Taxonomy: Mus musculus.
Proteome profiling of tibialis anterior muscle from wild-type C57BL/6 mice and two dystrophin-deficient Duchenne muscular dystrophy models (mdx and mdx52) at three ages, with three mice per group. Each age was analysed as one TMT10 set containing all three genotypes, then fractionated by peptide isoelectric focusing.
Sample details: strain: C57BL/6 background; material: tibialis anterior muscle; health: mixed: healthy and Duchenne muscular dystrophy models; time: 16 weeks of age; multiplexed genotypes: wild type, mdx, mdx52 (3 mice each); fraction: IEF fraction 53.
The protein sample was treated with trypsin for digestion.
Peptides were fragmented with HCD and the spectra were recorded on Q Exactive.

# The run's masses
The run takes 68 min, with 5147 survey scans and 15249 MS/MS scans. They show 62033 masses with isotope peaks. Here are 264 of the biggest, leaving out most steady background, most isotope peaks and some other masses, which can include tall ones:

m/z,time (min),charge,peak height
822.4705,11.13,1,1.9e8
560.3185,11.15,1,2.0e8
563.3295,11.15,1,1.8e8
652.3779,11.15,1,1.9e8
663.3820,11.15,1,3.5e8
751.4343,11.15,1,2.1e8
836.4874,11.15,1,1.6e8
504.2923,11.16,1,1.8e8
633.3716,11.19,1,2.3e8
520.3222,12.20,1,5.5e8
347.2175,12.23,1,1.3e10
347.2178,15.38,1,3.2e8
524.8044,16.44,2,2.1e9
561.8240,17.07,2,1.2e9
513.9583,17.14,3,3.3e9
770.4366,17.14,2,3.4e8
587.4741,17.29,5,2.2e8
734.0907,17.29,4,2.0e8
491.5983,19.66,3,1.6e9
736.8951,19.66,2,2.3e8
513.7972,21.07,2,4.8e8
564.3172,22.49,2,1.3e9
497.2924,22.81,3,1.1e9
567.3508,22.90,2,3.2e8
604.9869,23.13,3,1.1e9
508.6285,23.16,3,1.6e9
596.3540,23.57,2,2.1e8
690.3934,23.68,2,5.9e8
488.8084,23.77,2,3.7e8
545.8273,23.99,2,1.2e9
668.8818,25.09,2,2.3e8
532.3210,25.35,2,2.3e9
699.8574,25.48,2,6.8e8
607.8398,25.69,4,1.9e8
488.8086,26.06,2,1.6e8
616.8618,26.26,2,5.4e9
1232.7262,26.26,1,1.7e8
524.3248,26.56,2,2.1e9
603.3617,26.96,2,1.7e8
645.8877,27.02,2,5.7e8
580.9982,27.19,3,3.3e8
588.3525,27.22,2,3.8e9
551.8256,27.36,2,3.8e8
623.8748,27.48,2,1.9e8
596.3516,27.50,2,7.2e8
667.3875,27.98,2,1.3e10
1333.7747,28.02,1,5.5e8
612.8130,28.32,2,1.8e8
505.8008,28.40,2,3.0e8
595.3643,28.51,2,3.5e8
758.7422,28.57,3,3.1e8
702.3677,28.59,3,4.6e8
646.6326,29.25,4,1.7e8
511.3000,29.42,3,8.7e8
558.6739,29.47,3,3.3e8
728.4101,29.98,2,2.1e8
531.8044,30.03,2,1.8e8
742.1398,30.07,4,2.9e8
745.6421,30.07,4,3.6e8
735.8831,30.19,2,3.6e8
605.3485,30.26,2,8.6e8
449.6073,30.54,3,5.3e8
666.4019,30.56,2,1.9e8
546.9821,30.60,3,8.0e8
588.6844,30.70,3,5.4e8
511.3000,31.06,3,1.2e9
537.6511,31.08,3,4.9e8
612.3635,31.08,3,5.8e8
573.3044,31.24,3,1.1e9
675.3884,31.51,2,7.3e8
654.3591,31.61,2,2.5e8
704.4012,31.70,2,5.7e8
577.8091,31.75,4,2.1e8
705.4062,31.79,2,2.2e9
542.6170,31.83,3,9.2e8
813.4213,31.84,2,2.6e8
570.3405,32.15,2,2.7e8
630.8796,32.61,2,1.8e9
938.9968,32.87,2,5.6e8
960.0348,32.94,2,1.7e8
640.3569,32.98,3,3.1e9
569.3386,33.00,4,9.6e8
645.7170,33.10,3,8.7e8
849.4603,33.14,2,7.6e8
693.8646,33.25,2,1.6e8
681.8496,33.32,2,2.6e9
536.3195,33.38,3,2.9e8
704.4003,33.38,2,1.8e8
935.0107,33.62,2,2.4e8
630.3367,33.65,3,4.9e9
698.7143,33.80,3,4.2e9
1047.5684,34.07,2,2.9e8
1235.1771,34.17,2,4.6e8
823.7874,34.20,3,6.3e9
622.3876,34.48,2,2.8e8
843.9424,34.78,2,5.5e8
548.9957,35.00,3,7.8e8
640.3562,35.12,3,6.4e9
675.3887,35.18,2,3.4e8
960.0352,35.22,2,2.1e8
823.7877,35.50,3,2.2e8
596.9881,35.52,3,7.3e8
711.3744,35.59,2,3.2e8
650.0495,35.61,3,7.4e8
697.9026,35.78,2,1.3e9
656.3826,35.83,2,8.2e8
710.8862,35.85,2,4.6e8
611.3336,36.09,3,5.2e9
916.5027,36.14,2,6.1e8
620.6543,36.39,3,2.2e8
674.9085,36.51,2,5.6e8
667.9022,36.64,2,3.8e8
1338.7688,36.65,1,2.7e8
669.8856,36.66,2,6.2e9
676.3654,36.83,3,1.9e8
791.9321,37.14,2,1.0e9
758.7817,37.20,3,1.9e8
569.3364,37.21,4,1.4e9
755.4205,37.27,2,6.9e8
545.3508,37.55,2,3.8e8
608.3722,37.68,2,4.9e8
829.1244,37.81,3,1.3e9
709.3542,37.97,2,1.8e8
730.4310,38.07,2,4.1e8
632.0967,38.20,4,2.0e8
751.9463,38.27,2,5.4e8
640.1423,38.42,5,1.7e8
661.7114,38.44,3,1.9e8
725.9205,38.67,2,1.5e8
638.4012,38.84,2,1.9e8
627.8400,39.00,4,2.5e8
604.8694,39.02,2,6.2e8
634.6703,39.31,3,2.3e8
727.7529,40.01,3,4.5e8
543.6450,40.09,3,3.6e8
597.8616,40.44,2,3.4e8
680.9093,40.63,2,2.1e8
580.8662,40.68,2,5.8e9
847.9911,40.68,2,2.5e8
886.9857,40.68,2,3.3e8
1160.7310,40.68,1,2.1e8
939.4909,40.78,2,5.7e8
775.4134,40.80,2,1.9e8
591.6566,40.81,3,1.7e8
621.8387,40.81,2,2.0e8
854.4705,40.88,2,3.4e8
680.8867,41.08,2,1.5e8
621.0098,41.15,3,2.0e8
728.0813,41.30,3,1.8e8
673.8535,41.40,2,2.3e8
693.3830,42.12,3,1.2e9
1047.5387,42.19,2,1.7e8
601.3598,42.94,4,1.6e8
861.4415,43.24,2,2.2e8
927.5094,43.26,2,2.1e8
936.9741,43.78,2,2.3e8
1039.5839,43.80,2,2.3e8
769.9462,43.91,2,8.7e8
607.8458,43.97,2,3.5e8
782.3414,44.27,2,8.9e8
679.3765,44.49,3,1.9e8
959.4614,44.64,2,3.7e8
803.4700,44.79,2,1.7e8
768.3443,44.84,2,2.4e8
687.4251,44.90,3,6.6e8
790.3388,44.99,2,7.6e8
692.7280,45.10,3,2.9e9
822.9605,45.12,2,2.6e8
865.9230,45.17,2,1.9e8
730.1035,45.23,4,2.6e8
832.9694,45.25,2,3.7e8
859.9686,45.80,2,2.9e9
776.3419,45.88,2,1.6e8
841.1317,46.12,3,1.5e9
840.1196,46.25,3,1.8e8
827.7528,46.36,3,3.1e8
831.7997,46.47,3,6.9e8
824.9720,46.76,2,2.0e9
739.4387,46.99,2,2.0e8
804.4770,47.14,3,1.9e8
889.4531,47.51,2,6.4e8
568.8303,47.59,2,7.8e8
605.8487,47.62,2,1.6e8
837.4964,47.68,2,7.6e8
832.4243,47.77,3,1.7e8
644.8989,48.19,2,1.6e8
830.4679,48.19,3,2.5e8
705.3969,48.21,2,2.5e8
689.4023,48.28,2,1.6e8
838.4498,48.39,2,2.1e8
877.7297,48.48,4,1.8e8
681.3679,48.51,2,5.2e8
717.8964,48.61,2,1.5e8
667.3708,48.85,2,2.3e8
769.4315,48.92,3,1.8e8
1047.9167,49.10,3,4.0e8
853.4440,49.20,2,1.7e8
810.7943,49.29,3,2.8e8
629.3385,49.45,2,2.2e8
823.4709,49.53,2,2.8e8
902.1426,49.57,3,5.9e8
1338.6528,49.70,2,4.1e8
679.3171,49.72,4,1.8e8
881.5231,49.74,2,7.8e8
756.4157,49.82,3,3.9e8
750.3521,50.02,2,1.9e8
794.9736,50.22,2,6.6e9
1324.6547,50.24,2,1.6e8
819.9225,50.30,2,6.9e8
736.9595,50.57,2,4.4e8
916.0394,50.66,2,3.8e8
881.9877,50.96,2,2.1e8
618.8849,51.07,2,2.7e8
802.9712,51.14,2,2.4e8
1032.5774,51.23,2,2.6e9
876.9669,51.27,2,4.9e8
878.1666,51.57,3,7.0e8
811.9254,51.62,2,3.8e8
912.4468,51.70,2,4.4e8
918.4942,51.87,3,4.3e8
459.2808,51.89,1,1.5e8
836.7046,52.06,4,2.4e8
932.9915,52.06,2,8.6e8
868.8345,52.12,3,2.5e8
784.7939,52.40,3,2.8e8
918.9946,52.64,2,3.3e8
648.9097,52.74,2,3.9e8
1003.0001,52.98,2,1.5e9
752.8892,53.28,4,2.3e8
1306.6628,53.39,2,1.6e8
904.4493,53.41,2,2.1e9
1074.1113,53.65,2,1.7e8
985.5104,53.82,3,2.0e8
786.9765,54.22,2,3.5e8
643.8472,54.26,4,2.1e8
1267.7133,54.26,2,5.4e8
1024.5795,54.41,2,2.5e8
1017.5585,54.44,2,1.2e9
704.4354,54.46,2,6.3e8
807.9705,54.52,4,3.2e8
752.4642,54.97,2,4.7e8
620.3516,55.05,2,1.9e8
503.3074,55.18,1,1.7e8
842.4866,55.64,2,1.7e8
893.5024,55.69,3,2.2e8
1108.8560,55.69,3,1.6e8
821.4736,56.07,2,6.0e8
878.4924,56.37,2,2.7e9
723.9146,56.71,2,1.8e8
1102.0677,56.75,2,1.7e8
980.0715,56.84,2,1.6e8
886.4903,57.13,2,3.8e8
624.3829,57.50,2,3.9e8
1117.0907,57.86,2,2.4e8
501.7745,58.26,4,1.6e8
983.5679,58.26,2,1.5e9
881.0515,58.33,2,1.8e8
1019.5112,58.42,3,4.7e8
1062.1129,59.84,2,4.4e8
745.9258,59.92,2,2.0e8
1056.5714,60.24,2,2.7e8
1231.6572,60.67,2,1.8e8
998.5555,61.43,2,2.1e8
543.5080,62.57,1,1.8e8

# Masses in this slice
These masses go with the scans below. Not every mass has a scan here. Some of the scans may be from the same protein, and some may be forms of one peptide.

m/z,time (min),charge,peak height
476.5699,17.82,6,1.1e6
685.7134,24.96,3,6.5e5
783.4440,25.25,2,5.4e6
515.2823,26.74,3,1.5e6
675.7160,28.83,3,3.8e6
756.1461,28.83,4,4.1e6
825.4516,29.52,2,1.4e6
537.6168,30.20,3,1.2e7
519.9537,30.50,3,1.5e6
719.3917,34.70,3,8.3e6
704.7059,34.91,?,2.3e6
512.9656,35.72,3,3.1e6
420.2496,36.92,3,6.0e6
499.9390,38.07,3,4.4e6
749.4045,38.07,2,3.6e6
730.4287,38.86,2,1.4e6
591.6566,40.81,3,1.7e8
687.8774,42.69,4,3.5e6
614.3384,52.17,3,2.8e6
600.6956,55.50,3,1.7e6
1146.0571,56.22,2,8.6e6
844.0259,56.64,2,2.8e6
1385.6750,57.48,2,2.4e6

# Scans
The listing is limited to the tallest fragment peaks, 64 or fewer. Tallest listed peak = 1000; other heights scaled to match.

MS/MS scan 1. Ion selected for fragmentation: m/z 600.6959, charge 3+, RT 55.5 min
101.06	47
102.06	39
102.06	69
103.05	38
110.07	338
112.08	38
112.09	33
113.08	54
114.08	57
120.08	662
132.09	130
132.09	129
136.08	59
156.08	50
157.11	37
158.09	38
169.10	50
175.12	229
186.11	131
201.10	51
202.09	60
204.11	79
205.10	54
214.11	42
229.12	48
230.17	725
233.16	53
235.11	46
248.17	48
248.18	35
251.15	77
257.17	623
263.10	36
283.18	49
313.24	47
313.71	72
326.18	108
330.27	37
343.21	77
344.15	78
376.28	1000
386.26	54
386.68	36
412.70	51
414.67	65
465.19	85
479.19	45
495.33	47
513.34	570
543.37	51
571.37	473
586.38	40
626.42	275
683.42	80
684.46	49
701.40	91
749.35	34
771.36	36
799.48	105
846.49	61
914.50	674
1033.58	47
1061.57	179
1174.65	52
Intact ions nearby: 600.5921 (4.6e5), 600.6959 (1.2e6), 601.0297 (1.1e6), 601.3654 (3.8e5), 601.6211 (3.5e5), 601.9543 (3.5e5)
Possible peptides:
- (+229.16)-LK(+100.02)IDDFILHK(+229.16) [strong]
Peaks accounted for: 376.28 -> y1 | 230.17 -> whole tag | 914.50 -> b5 | 120.08 -> imm. F | 257.17 -> y2 2+ | 513.34 -> y2 | 571.37 -> b2 | 110.07 -> imm. H | 626.42 -> y3 | 1061.57 -> b6 | 799.48 -> b4 | 344.15 -> internal-IDD | 251.15 -> internal-LH | 313.71 -> y3 2+ | 1174.65 -> b7 | 543.37 -> a2 | 684.46 -> b3 | 229.12 -> internal-ID | 495.33 -> y2-H2O | 1033.58 -> a6 | 235.11 -> internal-DF-CO | 263.10 -> internal-DF

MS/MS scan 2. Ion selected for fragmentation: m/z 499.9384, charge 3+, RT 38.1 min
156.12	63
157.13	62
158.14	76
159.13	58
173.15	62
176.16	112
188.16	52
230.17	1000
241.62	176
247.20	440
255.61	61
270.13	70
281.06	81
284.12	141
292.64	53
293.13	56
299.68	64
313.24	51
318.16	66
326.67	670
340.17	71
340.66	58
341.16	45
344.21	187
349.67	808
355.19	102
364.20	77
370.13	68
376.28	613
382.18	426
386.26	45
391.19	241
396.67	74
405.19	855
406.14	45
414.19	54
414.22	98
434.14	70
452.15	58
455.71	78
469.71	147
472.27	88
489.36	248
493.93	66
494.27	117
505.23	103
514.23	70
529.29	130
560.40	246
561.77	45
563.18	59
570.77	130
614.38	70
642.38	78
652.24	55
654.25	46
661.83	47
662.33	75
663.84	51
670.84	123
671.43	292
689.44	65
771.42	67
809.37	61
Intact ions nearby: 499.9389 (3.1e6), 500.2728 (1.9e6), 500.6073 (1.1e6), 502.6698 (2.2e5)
Possible peptides:
- (+229.16)-NQGIEEALK(+229.16) plus a calcium ion in place of two protons (+37.947 Da), site not determined [strong]
Peaks accounted for: 230.17 -> whole tag | 376.28 -> y1 | 671.43 -> y4-H2O | 489.36 -> y2 | 560.40 -> y3 | 344.21 -> b1 | 529.29 -> b3 | 494.27 -> p-NH3 3+ | 472.27 -> b2 | 642.38 -> b4 | 614.38 -> a4 | 493.93 -> p-H2O 3+ | 689.44 -> y4 | 809.37 -> b5

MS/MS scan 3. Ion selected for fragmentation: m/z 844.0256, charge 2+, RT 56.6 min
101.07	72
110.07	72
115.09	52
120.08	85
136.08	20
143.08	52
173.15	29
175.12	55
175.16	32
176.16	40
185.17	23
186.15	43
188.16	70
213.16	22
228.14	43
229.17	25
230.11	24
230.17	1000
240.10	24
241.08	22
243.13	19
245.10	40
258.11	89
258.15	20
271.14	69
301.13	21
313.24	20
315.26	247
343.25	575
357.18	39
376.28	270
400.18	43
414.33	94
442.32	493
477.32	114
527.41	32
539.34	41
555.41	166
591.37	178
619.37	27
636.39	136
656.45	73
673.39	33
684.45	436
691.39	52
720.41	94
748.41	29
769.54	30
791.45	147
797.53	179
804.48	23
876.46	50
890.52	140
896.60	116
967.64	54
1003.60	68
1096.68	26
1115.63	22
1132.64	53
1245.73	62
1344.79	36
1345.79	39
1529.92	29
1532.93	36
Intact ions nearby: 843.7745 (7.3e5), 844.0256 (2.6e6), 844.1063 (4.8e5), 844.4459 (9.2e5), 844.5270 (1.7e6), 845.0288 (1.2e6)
Possible peptides:
- (+229.16)-LVIEIVAENTK(+229.16) [very strong]
Peaks accounted for: 230.17 -> whole tag | 343.25 -> b1 | 442.32 -> b2 | 684.45 -> b4 | 376.28 -> y1 | 315.26 -> a1 | 797.53 -> b5 | 591.37 -> y3 | 555.41 -> b3 | 791.45 -> y5 | 890.52 -> y6 | 896.60 -> b6 | 477.32 -> y2 | 414.33 -> a2 | 720.41 -> y4 | 656.45 -> a4 | 1003.60 -> y7 | 1245.73 -> y9 | 967.64 -> b7 | 1132.64 -> y8 | 1345.79 -> y10 isotope | 1344.79 -> y10 | 527.41 -> a3 | 769.54 -> a5 | 1096.68 -> b8 | 185.17 -> internal-VI-CO | 213.16 -> internal-VI | 243.13 -> internal-IE

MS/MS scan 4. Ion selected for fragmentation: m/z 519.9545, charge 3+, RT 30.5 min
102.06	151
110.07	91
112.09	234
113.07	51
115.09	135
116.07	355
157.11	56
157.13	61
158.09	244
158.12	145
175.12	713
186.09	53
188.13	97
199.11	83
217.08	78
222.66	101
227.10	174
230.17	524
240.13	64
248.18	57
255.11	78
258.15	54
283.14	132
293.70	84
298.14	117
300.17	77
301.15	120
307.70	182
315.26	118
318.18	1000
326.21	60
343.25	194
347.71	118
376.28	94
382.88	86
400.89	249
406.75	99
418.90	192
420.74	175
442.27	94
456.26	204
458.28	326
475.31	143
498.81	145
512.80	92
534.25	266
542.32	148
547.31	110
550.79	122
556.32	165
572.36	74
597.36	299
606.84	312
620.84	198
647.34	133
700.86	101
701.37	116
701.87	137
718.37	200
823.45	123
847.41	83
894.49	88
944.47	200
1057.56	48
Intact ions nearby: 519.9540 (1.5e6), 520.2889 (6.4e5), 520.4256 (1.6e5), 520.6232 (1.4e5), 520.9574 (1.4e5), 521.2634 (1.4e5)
Possible peptides:
- (+229.16)-IDRPEAISEE(+14.02)R [strong]
Peaks accounted for: 318.18 -> y2 | 175.12 -> y1 | 230.17 -> whole tag | 458.28 -> b2 | 597.36 -> b3-NH3 | 534.25 -> y4 | 158.09 -> y1-NH3 | 112.09 -> imm. R-NH3 | 456.26 -> b6 2+ | 718.37 -> y6 | 944.47 -> y8 | 620.84 -> b9 2+ | 343.25 -> b1 | 307.70 -> b3 2+ | 420.74 -> b5 2+ | 227.10 -> internal-PE | 556.32 -> b8 2+ | 102.06 -> imm. E | 647.34 -> y5 | 823.45 -> b5-NH3 | 550.79 -> y9 2+ | 301.15 -> y2-NH3 | 315.26 -> a1 | 347.71 -> b4-NH3 2+ | 298.14 -> internal-PEA | 547.31 -> b8-H2O 2+ | 512.80 -> b7 2+ | 894.49 -> b6-NH3 | 847.41 -> y7 | 199.11 -> internal-PE-CO | 217.08 -> internal-SE | 300.17 -> y2-H2O | 157.11 -> y1-H2O

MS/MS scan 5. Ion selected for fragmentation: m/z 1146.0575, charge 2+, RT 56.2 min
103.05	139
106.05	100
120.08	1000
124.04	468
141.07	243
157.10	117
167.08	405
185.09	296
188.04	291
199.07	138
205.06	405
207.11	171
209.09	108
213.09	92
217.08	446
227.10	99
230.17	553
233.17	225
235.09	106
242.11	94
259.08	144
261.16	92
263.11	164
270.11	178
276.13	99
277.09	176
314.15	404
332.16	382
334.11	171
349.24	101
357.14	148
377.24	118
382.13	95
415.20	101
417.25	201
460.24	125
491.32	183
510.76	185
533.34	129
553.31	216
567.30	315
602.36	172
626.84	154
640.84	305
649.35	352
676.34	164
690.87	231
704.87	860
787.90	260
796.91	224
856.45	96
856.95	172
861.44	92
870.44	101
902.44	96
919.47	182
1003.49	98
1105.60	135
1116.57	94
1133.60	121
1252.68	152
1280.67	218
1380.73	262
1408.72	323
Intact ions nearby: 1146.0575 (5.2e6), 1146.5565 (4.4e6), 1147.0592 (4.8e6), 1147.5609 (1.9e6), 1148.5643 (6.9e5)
Possible peptides:
- (+229.16)-FRC(+57.02)PETLFQPSFIGM(+15.99)ES [very strong]
Peaks accounted for: 120.08 -> imm. F | 704.87 -> b9 2+ | 230.17 -> whole tag | 217.08 -> y2-H2O | 314.15 -> internal-PSF-H2O | 332.16 -> internal-PSF | 1408.72 -> b9 | 640.84 -> b8 2+ | 1380.73 -> a9 | 787.90 -> b11-H2O 2+ | 796.91 -> b11 2+ | 1280.67 -> b8 | 919.47 -> b5 | 334.11 -> internal-GM(+15.99)E | 676.34 -> b3-NH3 | 1105.60 -> a7 | 533.34 -> b2 | 1133.60 -> b7 | 377.24 -> b1 | 235.09 -> y2 | 349.24 -> a1 | 870.44 -> b12 2+ | 106.05 -> y1 | 1003.49 -> b6-NH3 | 902.44 -> b5-NH3 | 382.13 -> y3 | 1116.57 -> b7-NH3 | 861.44 -> b12-H2O 2+

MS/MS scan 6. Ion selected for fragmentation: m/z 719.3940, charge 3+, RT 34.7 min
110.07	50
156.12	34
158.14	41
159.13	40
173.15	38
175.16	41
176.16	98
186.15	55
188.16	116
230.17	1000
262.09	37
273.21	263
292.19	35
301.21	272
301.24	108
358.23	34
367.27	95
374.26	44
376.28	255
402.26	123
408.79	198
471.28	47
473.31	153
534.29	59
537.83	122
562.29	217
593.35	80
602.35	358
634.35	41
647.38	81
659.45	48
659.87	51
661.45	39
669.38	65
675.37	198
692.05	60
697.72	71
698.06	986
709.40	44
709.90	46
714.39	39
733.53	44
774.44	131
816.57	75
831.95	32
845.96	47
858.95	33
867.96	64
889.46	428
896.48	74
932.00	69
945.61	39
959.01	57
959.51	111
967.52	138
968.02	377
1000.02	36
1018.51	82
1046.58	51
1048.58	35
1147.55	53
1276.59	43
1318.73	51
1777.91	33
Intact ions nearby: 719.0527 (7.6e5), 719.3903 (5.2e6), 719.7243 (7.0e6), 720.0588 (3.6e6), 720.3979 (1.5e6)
Possible peptides:
- (+229.16)-ATC(+57.02)LVDEEEM(+15.99)K(+229.16)K(+229.16) [very strong]
Peaks accounted for: 230.17 -> whole tag | 698.06 -> p-CH4SO 3+ | 889.46 -> b6 | 602.35 -> y6-CH4SO 2+ | 301.21 -> b1 | 273.21 -> a1 | 376.28 -> y1 | 562.29 -> b3 | 675.37 -> b4 | 774.44 -> b5 | 402.26 -> b2 | 367.27 -> y2 2+ | 1018.51 -> b7 | 647.38 -> a4 | 816.57 -> y3-CH4SO | 534.29 -> a3 | 1147.55 -> b8 | 1318.73 -> y7-CH4SO | 374.26 -> a2 | 733.53 -> y2 | 1276.59 -> b9 | 634.35 -> y6 2+ | 945.61 -> y4-CH4SO

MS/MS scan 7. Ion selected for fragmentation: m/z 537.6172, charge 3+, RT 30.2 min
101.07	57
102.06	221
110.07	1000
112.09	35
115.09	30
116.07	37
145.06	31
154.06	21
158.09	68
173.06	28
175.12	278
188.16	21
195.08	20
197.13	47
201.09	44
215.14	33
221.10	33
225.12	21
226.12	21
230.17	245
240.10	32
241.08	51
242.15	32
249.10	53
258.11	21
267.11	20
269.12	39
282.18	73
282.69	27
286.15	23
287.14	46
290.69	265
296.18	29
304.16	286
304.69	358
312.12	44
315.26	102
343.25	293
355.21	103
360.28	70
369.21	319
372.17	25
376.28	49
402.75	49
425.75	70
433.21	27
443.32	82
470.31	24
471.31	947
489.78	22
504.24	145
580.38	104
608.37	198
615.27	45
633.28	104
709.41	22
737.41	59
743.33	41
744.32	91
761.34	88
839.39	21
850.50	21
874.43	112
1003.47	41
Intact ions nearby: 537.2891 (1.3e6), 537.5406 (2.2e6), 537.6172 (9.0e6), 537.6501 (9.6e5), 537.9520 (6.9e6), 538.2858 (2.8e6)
Possible peptides: unidentified

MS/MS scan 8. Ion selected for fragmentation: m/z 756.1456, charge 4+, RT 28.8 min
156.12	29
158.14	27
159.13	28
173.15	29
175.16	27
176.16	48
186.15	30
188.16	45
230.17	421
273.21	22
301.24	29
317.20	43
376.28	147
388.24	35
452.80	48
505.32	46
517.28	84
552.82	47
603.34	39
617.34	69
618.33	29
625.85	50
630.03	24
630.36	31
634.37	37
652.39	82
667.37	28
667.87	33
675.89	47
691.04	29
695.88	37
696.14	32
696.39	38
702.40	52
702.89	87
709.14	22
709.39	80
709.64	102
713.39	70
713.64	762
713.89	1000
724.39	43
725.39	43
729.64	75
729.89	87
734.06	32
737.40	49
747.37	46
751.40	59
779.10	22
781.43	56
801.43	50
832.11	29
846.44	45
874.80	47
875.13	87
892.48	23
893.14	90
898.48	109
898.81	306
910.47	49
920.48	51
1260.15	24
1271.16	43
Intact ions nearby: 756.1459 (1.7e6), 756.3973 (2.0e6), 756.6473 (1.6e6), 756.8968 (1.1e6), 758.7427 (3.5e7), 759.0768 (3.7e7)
Possible peptides:
- (+229.16)-TIQK(+229.16)NM(+15.99)IDAGDALIYMEPEK(+229.16) plus a calcium ion in place of two protons (+37.947 Da), site not determined [very weak]
- (+229.16)-TIQK(+229.16)NMIDAGDALIYM(+15.99)EPEK(+229.16) with a calcium ion in place of two protons (+37.947 Da); the site is not settled [very weak]
Localization is not certain.
Peaks accounted for, assuming the first: 230.17 -> whole tag | 376.28 -> y1 | 652.39 -> b7 2+ | 713.39 -> y4-H2O | 617.34 -> y8-H2O 2+ | 505.32 -> y2

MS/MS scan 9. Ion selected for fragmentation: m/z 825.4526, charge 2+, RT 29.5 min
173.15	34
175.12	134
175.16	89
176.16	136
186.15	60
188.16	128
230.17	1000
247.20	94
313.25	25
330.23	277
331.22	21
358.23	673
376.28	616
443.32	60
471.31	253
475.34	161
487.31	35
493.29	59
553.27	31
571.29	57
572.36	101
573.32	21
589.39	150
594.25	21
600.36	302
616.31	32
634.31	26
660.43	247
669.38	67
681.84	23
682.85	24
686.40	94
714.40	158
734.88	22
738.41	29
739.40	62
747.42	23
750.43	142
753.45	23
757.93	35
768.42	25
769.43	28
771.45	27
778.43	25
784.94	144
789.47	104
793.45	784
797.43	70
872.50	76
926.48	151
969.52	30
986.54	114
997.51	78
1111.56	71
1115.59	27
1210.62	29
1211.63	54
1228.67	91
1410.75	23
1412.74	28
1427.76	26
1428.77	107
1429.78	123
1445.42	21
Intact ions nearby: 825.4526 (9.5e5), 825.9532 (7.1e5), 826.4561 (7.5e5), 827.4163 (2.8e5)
Possible peptides:
- (+229.16)-QLENM(+15.99)EANVK(+229.16) [very strong]
Peaks accounted for: 230.17 -> whole tag | 793.45 -> p-CH4SO 2+ | 358.23 -> b1 | 376.28 -> y1 | 600.36 -> b3 | 330.23 -> a1 | 471.31 -> b2 | 660.43 -> y4 | 475.34 -> y2 | 714.40 -> b4 | 926.48 -> b6-CH4SO | 589.39 -> y3 | 986.54 -> y7-CH4SO | 789.47 -> y5 | 572.36 -> a3 | 686.40 -> a4 | 997.51 -> b7-CH4SO | 872.50 -> y6-CH4SO | 1111.56 -> b8-CH4SO | 797.43 -> b5-CH4SO | 443.32 -> a2 | 1115.59 -> y8-CH4SO | 771.45 -> y5-H2O

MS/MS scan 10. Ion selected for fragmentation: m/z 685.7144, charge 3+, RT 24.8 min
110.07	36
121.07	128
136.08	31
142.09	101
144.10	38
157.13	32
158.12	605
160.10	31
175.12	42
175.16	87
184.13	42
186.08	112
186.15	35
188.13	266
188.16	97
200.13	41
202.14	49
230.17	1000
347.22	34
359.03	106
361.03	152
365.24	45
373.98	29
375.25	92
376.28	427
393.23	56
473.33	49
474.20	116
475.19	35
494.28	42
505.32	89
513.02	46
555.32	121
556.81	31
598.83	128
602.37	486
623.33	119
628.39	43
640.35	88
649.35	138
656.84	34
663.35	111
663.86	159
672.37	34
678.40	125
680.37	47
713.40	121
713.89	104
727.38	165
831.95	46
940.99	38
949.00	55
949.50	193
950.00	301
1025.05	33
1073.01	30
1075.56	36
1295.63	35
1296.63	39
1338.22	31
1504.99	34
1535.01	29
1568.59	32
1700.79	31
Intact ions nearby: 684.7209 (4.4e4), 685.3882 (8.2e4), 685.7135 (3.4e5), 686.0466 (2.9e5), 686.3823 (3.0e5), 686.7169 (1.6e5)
Possible peptides:
- (+229.16)-YTEK(+229.16)ESEQPEK(+229.16) [very strong]
Peaks accounted for: 230.17 -> whole tag | 602.37 -> y3 | 376.28 -> y1 | 727.38 -> b8 2+ | 663.86 -> b7 2+ isotope | 598.83 -> b6 2+ | 713.40 -> y4-NH3 | 555.32 -> b5 2+ | 623.33 -> b3 | 663.35 -> b7 2+ | 505.32 -> y2 | 393.23 -> b1 | 831.95 -> y10 2+ | 365.24 -> a1 | 494.28 -> b2 | 1075.56 -> y7 | 136.08 -> imm. Y

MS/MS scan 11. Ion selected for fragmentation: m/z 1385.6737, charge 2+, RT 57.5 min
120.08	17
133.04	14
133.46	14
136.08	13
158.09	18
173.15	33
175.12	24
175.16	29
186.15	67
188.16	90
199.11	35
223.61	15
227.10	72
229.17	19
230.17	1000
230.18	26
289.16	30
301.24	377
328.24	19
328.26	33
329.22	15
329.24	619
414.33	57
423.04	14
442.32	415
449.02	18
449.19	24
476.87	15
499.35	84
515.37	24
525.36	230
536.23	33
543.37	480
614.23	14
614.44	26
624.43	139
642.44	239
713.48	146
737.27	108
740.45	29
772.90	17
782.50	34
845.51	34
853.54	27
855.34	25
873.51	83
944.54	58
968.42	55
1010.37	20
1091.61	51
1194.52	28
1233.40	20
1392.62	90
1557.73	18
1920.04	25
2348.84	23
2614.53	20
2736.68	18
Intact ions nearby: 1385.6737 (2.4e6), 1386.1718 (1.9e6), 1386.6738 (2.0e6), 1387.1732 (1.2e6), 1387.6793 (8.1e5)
Possible peptides:
- (+229.16)-VLTVAC(+57.02)AFTGEPTPEITW(+31.99)SC(+57.02)GGR [strong]
Peaks accounted for: 230.17 -> whole tag | 329.24 -> b1 | 543.37 -> b3 | 442.32 -> b2 | 301.24 -> a1 | 642.44 -> b4 | 525.36 -> b3-H2O | 713.48 -> b5 | 624.43 -> b4-H2O | 737.27 -> y6-NH3 | 1392.62 -> y12 | 873.51 -> b6 | 227.10 -> internal-EP | 944.54 -> b7 | 414.33 -> a2 | 968.42 -> y8 | 1091.61 -> b8 | 199.11 -> internal-PT | 845.51 -> a6 | 536.23 -> y5 | 289.16 -> y3 | 1194.52 -> y10 | 614.44 -> a4 | 855.34 -> y7 | 515.37 -> a3 | 175.12 -> y1 | 449.19 -> y4 | 158.09 -> y1-NH3 | 120.08 -> imm. F | 133.04 -> imm. C(cam)

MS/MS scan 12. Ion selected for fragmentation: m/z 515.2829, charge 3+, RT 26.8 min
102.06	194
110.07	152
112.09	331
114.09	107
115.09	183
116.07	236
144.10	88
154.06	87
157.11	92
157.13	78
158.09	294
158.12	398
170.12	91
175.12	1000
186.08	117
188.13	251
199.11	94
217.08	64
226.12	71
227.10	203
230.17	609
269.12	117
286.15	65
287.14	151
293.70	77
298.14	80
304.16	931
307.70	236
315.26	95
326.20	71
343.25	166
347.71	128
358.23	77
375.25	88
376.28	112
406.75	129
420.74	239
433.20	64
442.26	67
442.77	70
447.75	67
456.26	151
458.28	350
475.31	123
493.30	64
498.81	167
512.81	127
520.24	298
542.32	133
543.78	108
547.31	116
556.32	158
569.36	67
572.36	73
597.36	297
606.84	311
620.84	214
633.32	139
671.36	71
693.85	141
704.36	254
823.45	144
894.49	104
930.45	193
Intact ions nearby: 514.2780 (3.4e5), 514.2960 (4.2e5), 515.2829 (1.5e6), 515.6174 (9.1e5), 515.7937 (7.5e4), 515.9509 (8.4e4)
Compared with scan 4, this peptide measures about 14.01 Da lighter. Shared peaks include that scan's b2, b3 2+, b5 2+, b6 2+, b7 2+, b8 2+, b9 2+ and y1. Shifted by that mass: that scan's y2 to 304.16, y4 to 520.24, y5 to 633.32, y6 to 704.36, y8 to 930.45.
Possible peptides:
- (+229.16)-IDRPEAISEER [very strong]
Peaks accounted for: 175.12 -> y1 | 304.16 -> y2 | 230.17 -> whole tag | 458.28 -> b2 | 112.09 -> imm. R-NH3 | 520.24 -> y4 | 597.36 -> b3-NH3 | 158.09 -> y1-NH3 | 704.36 -> y6 | 420.74 -> b5 2+ | 307.70 -> b3 2+ | 620.84 -> b9 2+ | 227.10 -> internal-PE | 102.06 -> imm. E | 930.45 -> y8 | 343.25 -> b1 | 556.32 -> b8 2+ | 287.14 -> y2-NH3 | 456.26 -> b6 2+ | 823.45 -> b5-NH3 | 633.32 -> y5 | 347.71 -> b4-NH3 2+ | 512.81 -> b7 2+ | 547.31 -> b8-H2O 2+ | 543.78 -> y9 2+ | 894.49 -> b6-NH3 | 315.26 -> a1 | 199.11 -> internal-PE-CO | 157.11 -> y1-H2O | 298.14 -> internal-PEA | 447.75 -> b6-NH3 2+ | 286.15 -> y2-H2O | 433.20 -> y3 | 217.08 -> internal-SE

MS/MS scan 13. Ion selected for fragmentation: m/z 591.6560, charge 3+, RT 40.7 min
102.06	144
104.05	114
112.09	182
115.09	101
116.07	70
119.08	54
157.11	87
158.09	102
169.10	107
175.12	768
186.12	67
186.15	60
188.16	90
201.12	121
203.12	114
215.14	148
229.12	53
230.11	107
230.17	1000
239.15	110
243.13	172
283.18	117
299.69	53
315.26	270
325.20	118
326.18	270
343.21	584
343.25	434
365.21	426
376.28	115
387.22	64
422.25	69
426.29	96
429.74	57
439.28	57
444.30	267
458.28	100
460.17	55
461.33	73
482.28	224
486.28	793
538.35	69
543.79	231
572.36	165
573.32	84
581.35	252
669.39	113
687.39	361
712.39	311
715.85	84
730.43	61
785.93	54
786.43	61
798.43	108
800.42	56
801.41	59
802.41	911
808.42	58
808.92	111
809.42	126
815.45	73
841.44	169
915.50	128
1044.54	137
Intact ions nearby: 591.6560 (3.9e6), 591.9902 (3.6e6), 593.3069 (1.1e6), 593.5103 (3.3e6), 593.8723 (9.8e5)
Possible peptides:
- (+229.16)-LTQDDLEMVRPAR [very strong]
Peaks accounted for: 230.17 -> whole tag | 802.41 -> b5 | 486.28 -> y8 2+ | 175.12 -> y1 | 343.21 -> y3 | 343.25 -> b1 | 365.21 -> y6 2+ | 687.39 -> b4 | 712.39 -> y6-NH3 | 326.18 -> y3-NH3 | 315.26 -> a1 | 444.30 -> b2 | 581.35 -> y5-NH3 | 543.79 -> y9 2+ | 482.28 -> y4-NH3 | 112.09 -> imm. R-NH3 | 243.13 -> internal-LE | 841.44 -> y7-NH3 | 572.36 -> b3 | 215.14 -> internal-LE-CO | 102.06 -> imm. E | 1044.54 -> b7 | 915.50 -> b6 | 201.12 -> internal-DL-CO | 325.20 -> y3-H2O | 104.05 -> imm. M | 169.10 -> internal-PA | 230.11 -> internal-TQ | 158.09 -> y1-NH3 | 426.29 -> b2-H2O | 157.11 -> y1-H2O | 715.85 -> y12 2+ | 387.22 -> internal-MVR | 429.74 -> y7 2+ | 460.17 -> internal-TQDD | 299.69 -> y5 2+ | 229.12 -> internal-DL

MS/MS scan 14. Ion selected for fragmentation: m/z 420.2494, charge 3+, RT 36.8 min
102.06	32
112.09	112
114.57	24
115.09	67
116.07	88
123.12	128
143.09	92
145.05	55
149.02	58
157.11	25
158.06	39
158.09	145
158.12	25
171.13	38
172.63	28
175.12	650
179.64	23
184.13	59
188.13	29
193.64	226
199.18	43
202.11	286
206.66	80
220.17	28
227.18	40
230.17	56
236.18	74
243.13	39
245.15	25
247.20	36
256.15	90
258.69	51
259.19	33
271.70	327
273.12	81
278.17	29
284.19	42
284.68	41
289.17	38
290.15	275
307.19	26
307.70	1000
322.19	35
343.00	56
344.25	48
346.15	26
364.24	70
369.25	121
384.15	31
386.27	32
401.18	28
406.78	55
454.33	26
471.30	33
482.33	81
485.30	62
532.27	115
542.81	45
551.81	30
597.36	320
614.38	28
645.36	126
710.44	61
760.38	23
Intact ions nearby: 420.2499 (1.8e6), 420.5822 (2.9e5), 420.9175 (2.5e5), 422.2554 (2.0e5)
Possible peptides:
- (+229.16)-RLDLLEDR [very strong]
Peaks accounted for: 307.70 -> b3 2+ | 175.12 -> y1 | 597.36 -> b3-NH3 | 290.15 -> y2 | 193.64 -> b1 2+ | 158.09 -> y1-NH3 | 645.36 -> y5 | 532.27 -> y4 | 112.09 -> imm. R-NH3 | 273.12 -> y2-NH3 | 482.33 -> b2-NH3 | 364.24 -> b4 2+ | 485.30 -> b6 2+ | 710.44 -> b4-NH3 | 230.17 -> whole tag | 542.81 -> b7 2+ | 199.18 -> internal-LL-CO | 227.18 -> internal-LL | 243.13 -> internal-LE | 102.06 -> imm. E | 386.27 -> b1 | 401.18 -> y3-H2O | 614.38 -> b3 | 157.11 -> y1-H2O | 760.38 -> y6

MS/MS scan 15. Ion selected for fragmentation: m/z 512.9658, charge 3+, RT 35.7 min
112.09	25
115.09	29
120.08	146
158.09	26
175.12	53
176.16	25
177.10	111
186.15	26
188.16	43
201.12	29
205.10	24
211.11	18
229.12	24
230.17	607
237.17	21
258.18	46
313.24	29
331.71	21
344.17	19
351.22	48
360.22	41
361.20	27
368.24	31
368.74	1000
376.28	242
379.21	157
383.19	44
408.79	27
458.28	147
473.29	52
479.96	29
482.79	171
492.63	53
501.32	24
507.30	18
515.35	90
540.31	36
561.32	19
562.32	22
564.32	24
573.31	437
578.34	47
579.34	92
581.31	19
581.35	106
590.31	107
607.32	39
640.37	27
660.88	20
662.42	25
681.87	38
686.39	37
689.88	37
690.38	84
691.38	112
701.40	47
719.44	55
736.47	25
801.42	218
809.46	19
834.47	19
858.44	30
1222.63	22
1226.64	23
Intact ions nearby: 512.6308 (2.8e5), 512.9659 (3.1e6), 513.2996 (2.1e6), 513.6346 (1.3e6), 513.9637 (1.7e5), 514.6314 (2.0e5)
Possible peptides:
- (+229.16)-K(+100.02)DLDGFRK(+229.16) [strong]
Peaks accounted for: 368.74 -> y4 2+ | 230.17 -> whole tag | 573.31 -> b2 | 376.28 -> y1 | 801.42 -> b4 | 482.79 -> y6 2+ | 458.28 -> b1 | 120.08 -> imm. F | 177.10 -> internal-GF-CO | 515.35 -> y2-NH3 | 719.44 -> y4-NH3 | 258.18 -> y2-NH3 2+ | 360.22 -> y4-NH3 2+ | 686.39 -> b3 | 540.31 -> y7 2+ | 858.44 -> b5 | 201.12 -> internal-DL-CO | 361.20 -> internal-GFR | 112.09 -> imm. R-NH3 | 736.47 -> y4 | 662.42 -> y3-NH3 | 205.10 -> internal-GF | 229.12 -> internal-DL | 331.71 -> y3-NH3 2+ | 581.31 -> b7 2+ | 834.47 -> y5-NH3

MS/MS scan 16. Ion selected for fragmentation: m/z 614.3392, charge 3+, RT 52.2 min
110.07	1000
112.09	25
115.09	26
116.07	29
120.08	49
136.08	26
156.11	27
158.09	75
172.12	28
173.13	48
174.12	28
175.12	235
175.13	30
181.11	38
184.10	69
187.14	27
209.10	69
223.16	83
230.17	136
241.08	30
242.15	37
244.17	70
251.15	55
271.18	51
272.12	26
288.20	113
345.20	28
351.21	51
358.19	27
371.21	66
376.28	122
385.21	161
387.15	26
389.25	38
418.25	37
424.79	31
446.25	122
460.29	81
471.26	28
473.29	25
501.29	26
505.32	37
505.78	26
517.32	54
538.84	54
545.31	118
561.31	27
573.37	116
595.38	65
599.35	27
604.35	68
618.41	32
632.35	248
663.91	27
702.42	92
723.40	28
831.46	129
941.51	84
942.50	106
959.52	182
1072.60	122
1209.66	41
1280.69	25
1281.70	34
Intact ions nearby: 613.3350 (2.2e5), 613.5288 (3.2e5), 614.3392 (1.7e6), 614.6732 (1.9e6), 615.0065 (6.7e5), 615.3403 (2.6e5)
Possible peptides: unknown

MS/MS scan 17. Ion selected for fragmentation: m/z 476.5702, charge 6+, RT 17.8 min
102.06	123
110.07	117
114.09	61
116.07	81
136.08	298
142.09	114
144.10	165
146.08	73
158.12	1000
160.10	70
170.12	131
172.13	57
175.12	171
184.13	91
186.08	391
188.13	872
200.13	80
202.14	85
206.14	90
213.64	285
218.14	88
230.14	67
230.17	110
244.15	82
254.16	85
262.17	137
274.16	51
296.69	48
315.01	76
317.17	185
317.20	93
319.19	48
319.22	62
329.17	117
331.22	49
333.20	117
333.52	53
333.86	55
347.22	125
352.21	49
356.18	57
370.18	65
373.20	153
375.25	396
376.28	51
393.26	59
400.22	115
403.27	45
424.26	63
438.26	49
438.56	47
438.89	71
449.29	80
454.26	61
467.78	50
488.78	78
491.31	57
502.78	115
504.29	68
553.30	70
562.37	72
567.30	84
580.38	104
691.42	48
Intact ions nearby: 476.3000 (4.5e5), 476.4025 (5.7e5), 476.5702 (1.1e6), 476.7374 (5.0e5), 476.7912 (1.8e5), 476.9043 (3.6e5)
Possible peptides:
- (+229.16)-SHPRPAEEYEDDAERRSPTPER isolated at M+1 [moderate]
Peaks accounted for: 136.08 -> imm. Y | 175.12 -> y1 | 102.06 -> imm. E | 110.07 -> imm. H | 502.78 -> b7 2+ | 400.22 -> y10 3+ | 230.17 -> whole tag | 317.20 -> b1 | 567.30 -> b8 2+ | 438.89 -> y11 3+ isotope | 454.26 -> b2 | 333.86 -> y8 3+ isotope | 333.52 -> y8 3+ | 438.26 -> b6 2+ | 438.56 -> y11 3+

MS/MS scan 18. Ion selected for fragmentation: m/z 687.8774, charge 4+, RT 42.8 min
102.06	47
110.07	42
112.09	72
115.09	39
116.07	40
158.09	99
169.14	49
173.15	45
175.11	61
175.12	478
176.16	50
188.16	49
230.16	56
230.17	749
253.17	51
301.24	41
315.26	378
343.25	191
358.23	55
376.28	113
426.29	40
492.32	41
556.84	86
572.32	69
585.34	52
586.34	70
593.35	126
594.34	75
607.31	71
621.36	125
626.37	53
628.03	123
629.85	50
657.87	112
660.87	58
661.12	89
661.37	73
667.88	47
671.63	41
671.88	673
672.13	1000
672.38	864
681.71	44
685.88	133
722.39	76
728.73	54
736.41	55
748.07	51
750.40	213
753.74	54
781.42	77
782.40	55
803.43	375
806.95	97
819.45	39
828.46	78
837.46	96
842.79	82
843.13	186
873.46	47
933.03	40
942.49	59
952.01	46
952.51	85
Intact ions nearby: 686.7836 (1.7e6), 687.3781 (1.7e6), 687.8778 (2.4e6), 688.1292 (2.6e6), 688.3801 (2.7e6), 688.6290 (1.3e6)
Possible peptides:
- (+229.16)-IM(+15.99)AEK(+229.16)EEEELLRPVTTTQ(+0.98)R [strong]
Peaks accounted for: 672.13 -> p-CH4SO 4+ isotope | 672.38 -> p-CH4SO 4+ 2nd isotope | 230.17 -> whole tag | 671.88 -> p-CH4SO 4+ | 175.12 -> y1 | 315.26 -> a1 | 803.43 -> y7 | 343.25 -> b1 | 593.35 -> y10 2+ | 657.87 -> y11 2+ | 158.09 -> y1-NH3 | 722.39 -> y12 2+ | 607.31 -> y5 | 942.49 -> y8-NH3 | 782.40 -> b9 2+ | 753.74 -> y17 3+ | 626.37 -> b4-CH4SO | 681.71 -> b13 3+ | 426.29 -> b2-CH4SO

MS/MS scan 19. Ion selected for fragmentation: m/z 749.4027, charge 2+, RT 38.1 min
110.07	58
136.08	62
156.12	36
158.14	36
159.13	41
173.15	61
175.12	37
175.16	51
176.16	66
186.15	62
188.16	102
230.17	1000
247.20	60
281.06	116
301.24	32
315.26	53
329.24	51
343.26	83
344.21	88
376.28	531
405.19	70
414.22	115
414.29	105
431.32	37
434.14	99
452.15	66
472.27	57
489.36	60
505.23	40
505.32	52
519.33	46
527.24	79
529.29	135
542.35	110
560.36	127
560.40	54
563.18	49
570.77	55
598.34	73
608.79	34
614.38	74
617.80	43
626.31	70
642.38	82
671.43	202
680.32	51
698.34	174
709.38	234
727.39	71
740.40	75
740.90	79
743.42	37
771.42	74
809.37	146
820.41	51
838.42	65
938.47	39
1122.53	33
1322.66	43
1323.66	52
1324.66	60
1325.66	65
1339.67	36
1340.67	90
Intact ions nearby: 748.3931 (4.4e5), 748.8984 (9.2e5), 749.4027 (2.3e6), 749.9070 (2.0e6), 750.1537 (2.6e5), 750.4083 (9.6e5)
Same neutral mass as scan 2, at another charge and at about the same time. The peaks in common include that scan's b1, b2, b3, b4, b5, y1, y2 and y3.
Possible peptides:
- (+229.16)-NQGIEEALK(+229.16) with a calcium ion in place of two protons (+37.947 Da) (unlocalised) [strong]
Peaks accounted for: 230.17 -> whole tag | 376.28 -> y1 | 671.43 -> y4-H2O | 809.37 -> b5 | 529.29 -> b3 | 344.21 -> b1 | 642.38 -> b4 | 740.90 -> p-NH3 2+ | 740.40 -> p-H2O 2+ | 614.38 -> a4 | 838.42 -> y5-H2O | 489.36 -> y2 | 472.27 -> b2 | 560.40 -> y3 | 1122.53 -> b8

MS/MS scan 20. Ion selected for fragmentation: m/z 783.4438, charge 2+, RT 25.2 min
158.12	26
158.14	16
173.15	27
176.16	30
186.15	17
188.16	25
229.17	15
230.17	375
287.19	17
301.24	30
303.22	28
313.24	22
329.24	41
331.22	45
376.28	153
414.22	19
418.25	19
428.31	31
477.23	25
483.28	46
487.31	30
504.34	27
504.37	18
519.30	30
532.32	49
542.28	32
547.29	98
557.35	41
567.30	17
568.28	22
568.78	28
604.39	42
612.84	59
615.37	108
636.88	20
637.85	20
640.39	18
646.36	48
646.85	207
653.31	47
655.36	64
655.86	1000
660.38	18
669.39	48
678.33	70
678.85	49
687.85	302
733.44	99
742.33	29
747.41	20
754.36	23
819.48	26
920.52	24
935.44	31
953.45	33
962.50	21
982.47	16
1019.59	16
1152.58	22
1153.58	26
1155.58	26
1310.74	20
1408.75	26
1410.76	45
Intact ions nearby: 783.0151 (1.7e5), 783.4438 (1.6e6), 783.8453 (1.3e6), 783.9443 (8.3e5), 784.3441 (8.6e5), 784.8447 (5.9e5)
Possible peptides:
- (+229.16)-TSEVTSQK(+100.02)K(+229.16) [weak]
Peaks accounted for: 230.17 -> whole tag | 376.28 -> y1 | 547.29 -> b3 | 646.36 -> b4 | 331.22 -> b1 | 604.39 -> y2 | 519.30 -> a3 | 303.22 -> a1 | 819.48 -> y4 | 920.52 -> y5 | 962.50 -> b7 | 747.41 -> b5 | 418.25 -> b2 | 1019.59 -> y6

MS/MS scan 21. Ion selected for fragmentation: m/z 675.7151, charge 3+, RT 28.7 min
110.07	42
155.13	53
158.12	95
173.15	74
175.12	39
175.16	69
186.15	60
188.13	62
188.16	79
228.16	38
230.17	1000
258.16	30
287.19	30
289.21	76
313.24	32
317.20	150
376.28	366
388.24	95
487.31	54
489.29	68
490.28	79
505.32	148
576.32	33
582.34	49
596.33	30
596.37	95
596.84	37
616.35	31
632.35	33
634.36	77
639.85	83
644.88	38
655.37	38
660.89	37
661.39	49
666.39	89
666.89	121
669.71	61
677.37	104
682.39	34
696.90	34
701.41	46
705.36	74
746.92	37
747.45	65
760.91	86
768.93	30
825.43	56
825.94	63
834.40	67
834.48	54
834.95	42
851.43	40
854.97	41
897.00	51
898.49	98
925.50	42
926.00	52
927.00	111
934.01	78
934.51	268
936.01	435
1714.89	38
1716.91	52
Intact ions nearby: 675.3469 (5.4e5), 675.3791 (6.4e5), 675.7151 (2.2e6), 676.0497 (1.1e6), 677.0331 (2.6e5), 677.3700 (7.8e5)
Possible peptides:
- (+229.16)-SATSEEK(+229.16)SLEEK(+229.16) [very strong]
Peaks accounted for: 230.17 -> whole tag | 376.28 -> y1 | 317.20 -> b1 | 505.32 -> y2 | 388.24 -> b2 | 596.37 -> y6 2+ | 760.91 -> b10 2+ | 639.85 -> b8 2+ | 634.36 -> y3 | 289.21 -> a1 | 705.36 -> b5 | 489.29 -> b3 | 834.40 -> b6 | 747.45 -> y4 | 825.94 -> b11 2+ isotope | 669.71 -> p-H2O 3+ | 825.43 -> b11 2+ | 834.48 -> y5 | 487.31 -> y2-H2O | 661.39 -> y7 2+ isotope | 854.97 -> y11 2+ | 596.84 -> b7 2+ isotope | 660.89 -> y7 2+ | 576.32 -> b4 | 616.35 -> y3-H2O | 596.33 -> b7 2+ | 768.93 -> y9 2+

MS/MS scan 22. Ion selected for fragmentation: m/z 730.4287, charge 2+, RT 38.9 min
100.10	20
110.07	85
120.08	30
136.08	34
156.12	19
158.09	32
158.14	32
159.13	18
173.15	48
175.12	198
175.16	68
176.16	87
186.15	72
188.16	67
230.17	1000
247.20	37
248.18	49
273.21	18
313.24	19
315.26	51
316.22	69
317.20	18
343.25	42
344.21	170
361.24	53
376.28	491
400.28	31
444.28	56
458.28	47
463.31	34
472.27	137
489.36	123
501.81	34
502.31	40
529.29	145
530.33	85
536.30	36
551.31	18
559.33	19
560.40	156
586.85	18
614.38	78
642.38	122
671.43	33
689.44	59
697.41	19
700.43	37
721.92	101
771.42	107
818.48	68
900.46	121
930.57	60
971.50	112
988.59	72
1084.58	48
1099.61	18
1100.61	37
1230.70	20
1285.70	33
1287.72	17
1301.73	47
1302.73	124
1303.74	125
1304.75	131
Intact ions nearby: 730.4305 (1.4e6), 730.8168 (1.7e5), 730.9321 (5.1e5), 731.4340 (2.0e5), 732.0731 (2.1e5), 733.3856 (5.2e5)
Against scan 19, the neutral mass is about 37.95 Da lighter. The peaks in common include scan 19's b1, b2, b3, b4, y1, y2 and y3. Shifted by that mass: that scan's b5 to 771.42, b8 to 1084.58.
Possible peptides:
- (+229.16)-NQGIEEALK(+229.16) [very strong]
Peaks accounted for: 230.17 -> whole tag | 376.28 -> y1 | 344.21 -> b1 | 560.40 -> y3 | 529.29 -> b3 | 472.27 -> b2 | 489.36 -> y2 | 642.38 -> b4 | 900.46 -> b6 | 971.50 -> b7 | 771.42 -> b5 | 721.92 -> p-NH3 2+ | 614.38 -> a4 | 988.59 -> y7 | 316.22 -> a1 | 818.48 -> y5 | 689.44 -> y4 | 444.28 -> a2 | 1084.58 -> b8 | 671.43 -> y4-H2O | 1099.61 -> y8-NH3

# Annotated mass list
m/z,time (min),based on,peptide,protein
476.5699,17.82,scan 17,(+229.16)-SHPRPAEEYEDDAERRSPTPER isolated at M+1 (uncertain),"Ttn, if the peptide is right"
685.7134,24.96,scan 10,(+229.16)-YTEK(+229.16)ESEQPEK(+229.16),Rbbp6
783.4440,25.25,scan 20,(+229.16)-TSEVTSQK(+100.02)K(+229.16) (only a guess),"Ttn, if the peptide is right"
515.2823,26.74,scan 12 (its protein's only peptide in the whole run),(+229.16)-IDRPEAISEER,Sar1b (rests on one peptide)
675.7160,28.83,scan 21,(+229.16)-SATSEEK(+229.16)SLEEK(+229.16),Ttn
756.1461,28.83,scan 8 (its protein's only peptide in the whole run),(+229.16)-TIQK(+229.16)NM(+15.99)IDAGDALIYMEPEK(+229.16) + a calcium ion in place of two protons (+37.947 Da) (site open) (only a guess),"Lars1, if the peptide is right (rests on one peptide)"
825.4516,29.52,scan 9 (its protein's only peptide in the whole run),(+229.16)-QLENM(+15.99)EANVK(+229.16),Ccnt1 (rests on one peptide)
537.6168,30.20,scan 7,unknown,-
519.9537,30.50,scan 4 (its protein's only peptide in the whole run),(+229.16)-IDRPEAISEE(+14.02)R,Sar1b (rests on one peptide)
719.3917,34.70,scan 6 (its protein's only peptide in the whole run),(+229.16)-ATC(+57.02)LVDEEEM(+15.99)K(+229.16)K(+229.16),Itih1 (rests on one peptide)
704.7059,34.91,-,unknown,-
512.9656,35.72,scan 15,(+229.16)-K(+100.02)DLDGFRK(+229.16),Ugp2
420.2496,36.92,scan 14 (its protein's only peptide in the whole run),(+229.16)-RLDLLEDR,Ganab (rests on one peptide)
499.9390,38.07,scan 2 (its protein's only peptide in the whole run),"(+229.16)-NQGIEEALK(+229.16), carrying a calcium ion in place of two protons (+37.947 Da) at an undetermined site",Vcl (rests on one peptide)
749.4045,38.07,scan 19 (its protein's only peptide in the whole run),(+229.16)-NQGIEEALK(+229.16) + a calcium ion in place of two protons (+37.947 Da) (site open),Vcl (rests on one peptide)
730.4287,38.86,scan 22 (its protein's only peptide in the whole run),(+229.16)-NQGIEEALK(+229.16),Vcl (rests on one peptide)
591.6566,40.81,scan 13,(+229.16)-LTQDDLEMVRPAR,Ttn
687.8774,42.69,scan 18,(+229.16)-IM(+15.99)AEK(+229.16)EEEELLRPVTTTQ(+0.98)R,Ttn
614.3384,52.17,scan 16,unknown,-
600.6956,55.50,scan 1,(+229.16)-LK(+100.02)IDDFILHK(+229.16),Prkcq
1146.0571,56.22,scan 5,(+229.16)-FRC(+57.02)PETLFQPSFIGM(+15.99)ES,Acta1 (or a close relative)
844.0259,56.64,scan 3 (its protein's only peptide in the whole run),(+229.16)-LVIEIVAENTK(+229.16),Igtp (rests on one peptide)
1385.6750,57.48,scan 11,(+229.16)-VLTVAC(+57.02)AFTGEPTPEITW(+31.99)SC(+57.02)GGR,Ttn

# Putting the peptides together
- Scans 11, 13, 18 and 21: 4 peptides of Titin (Ttn, A2ASS6). These scans cover residues 33844-33856, 33985-34003, 34327-34338 and 35134-35156 of its 35213 residues. Scans 17 and 20 may belong here too.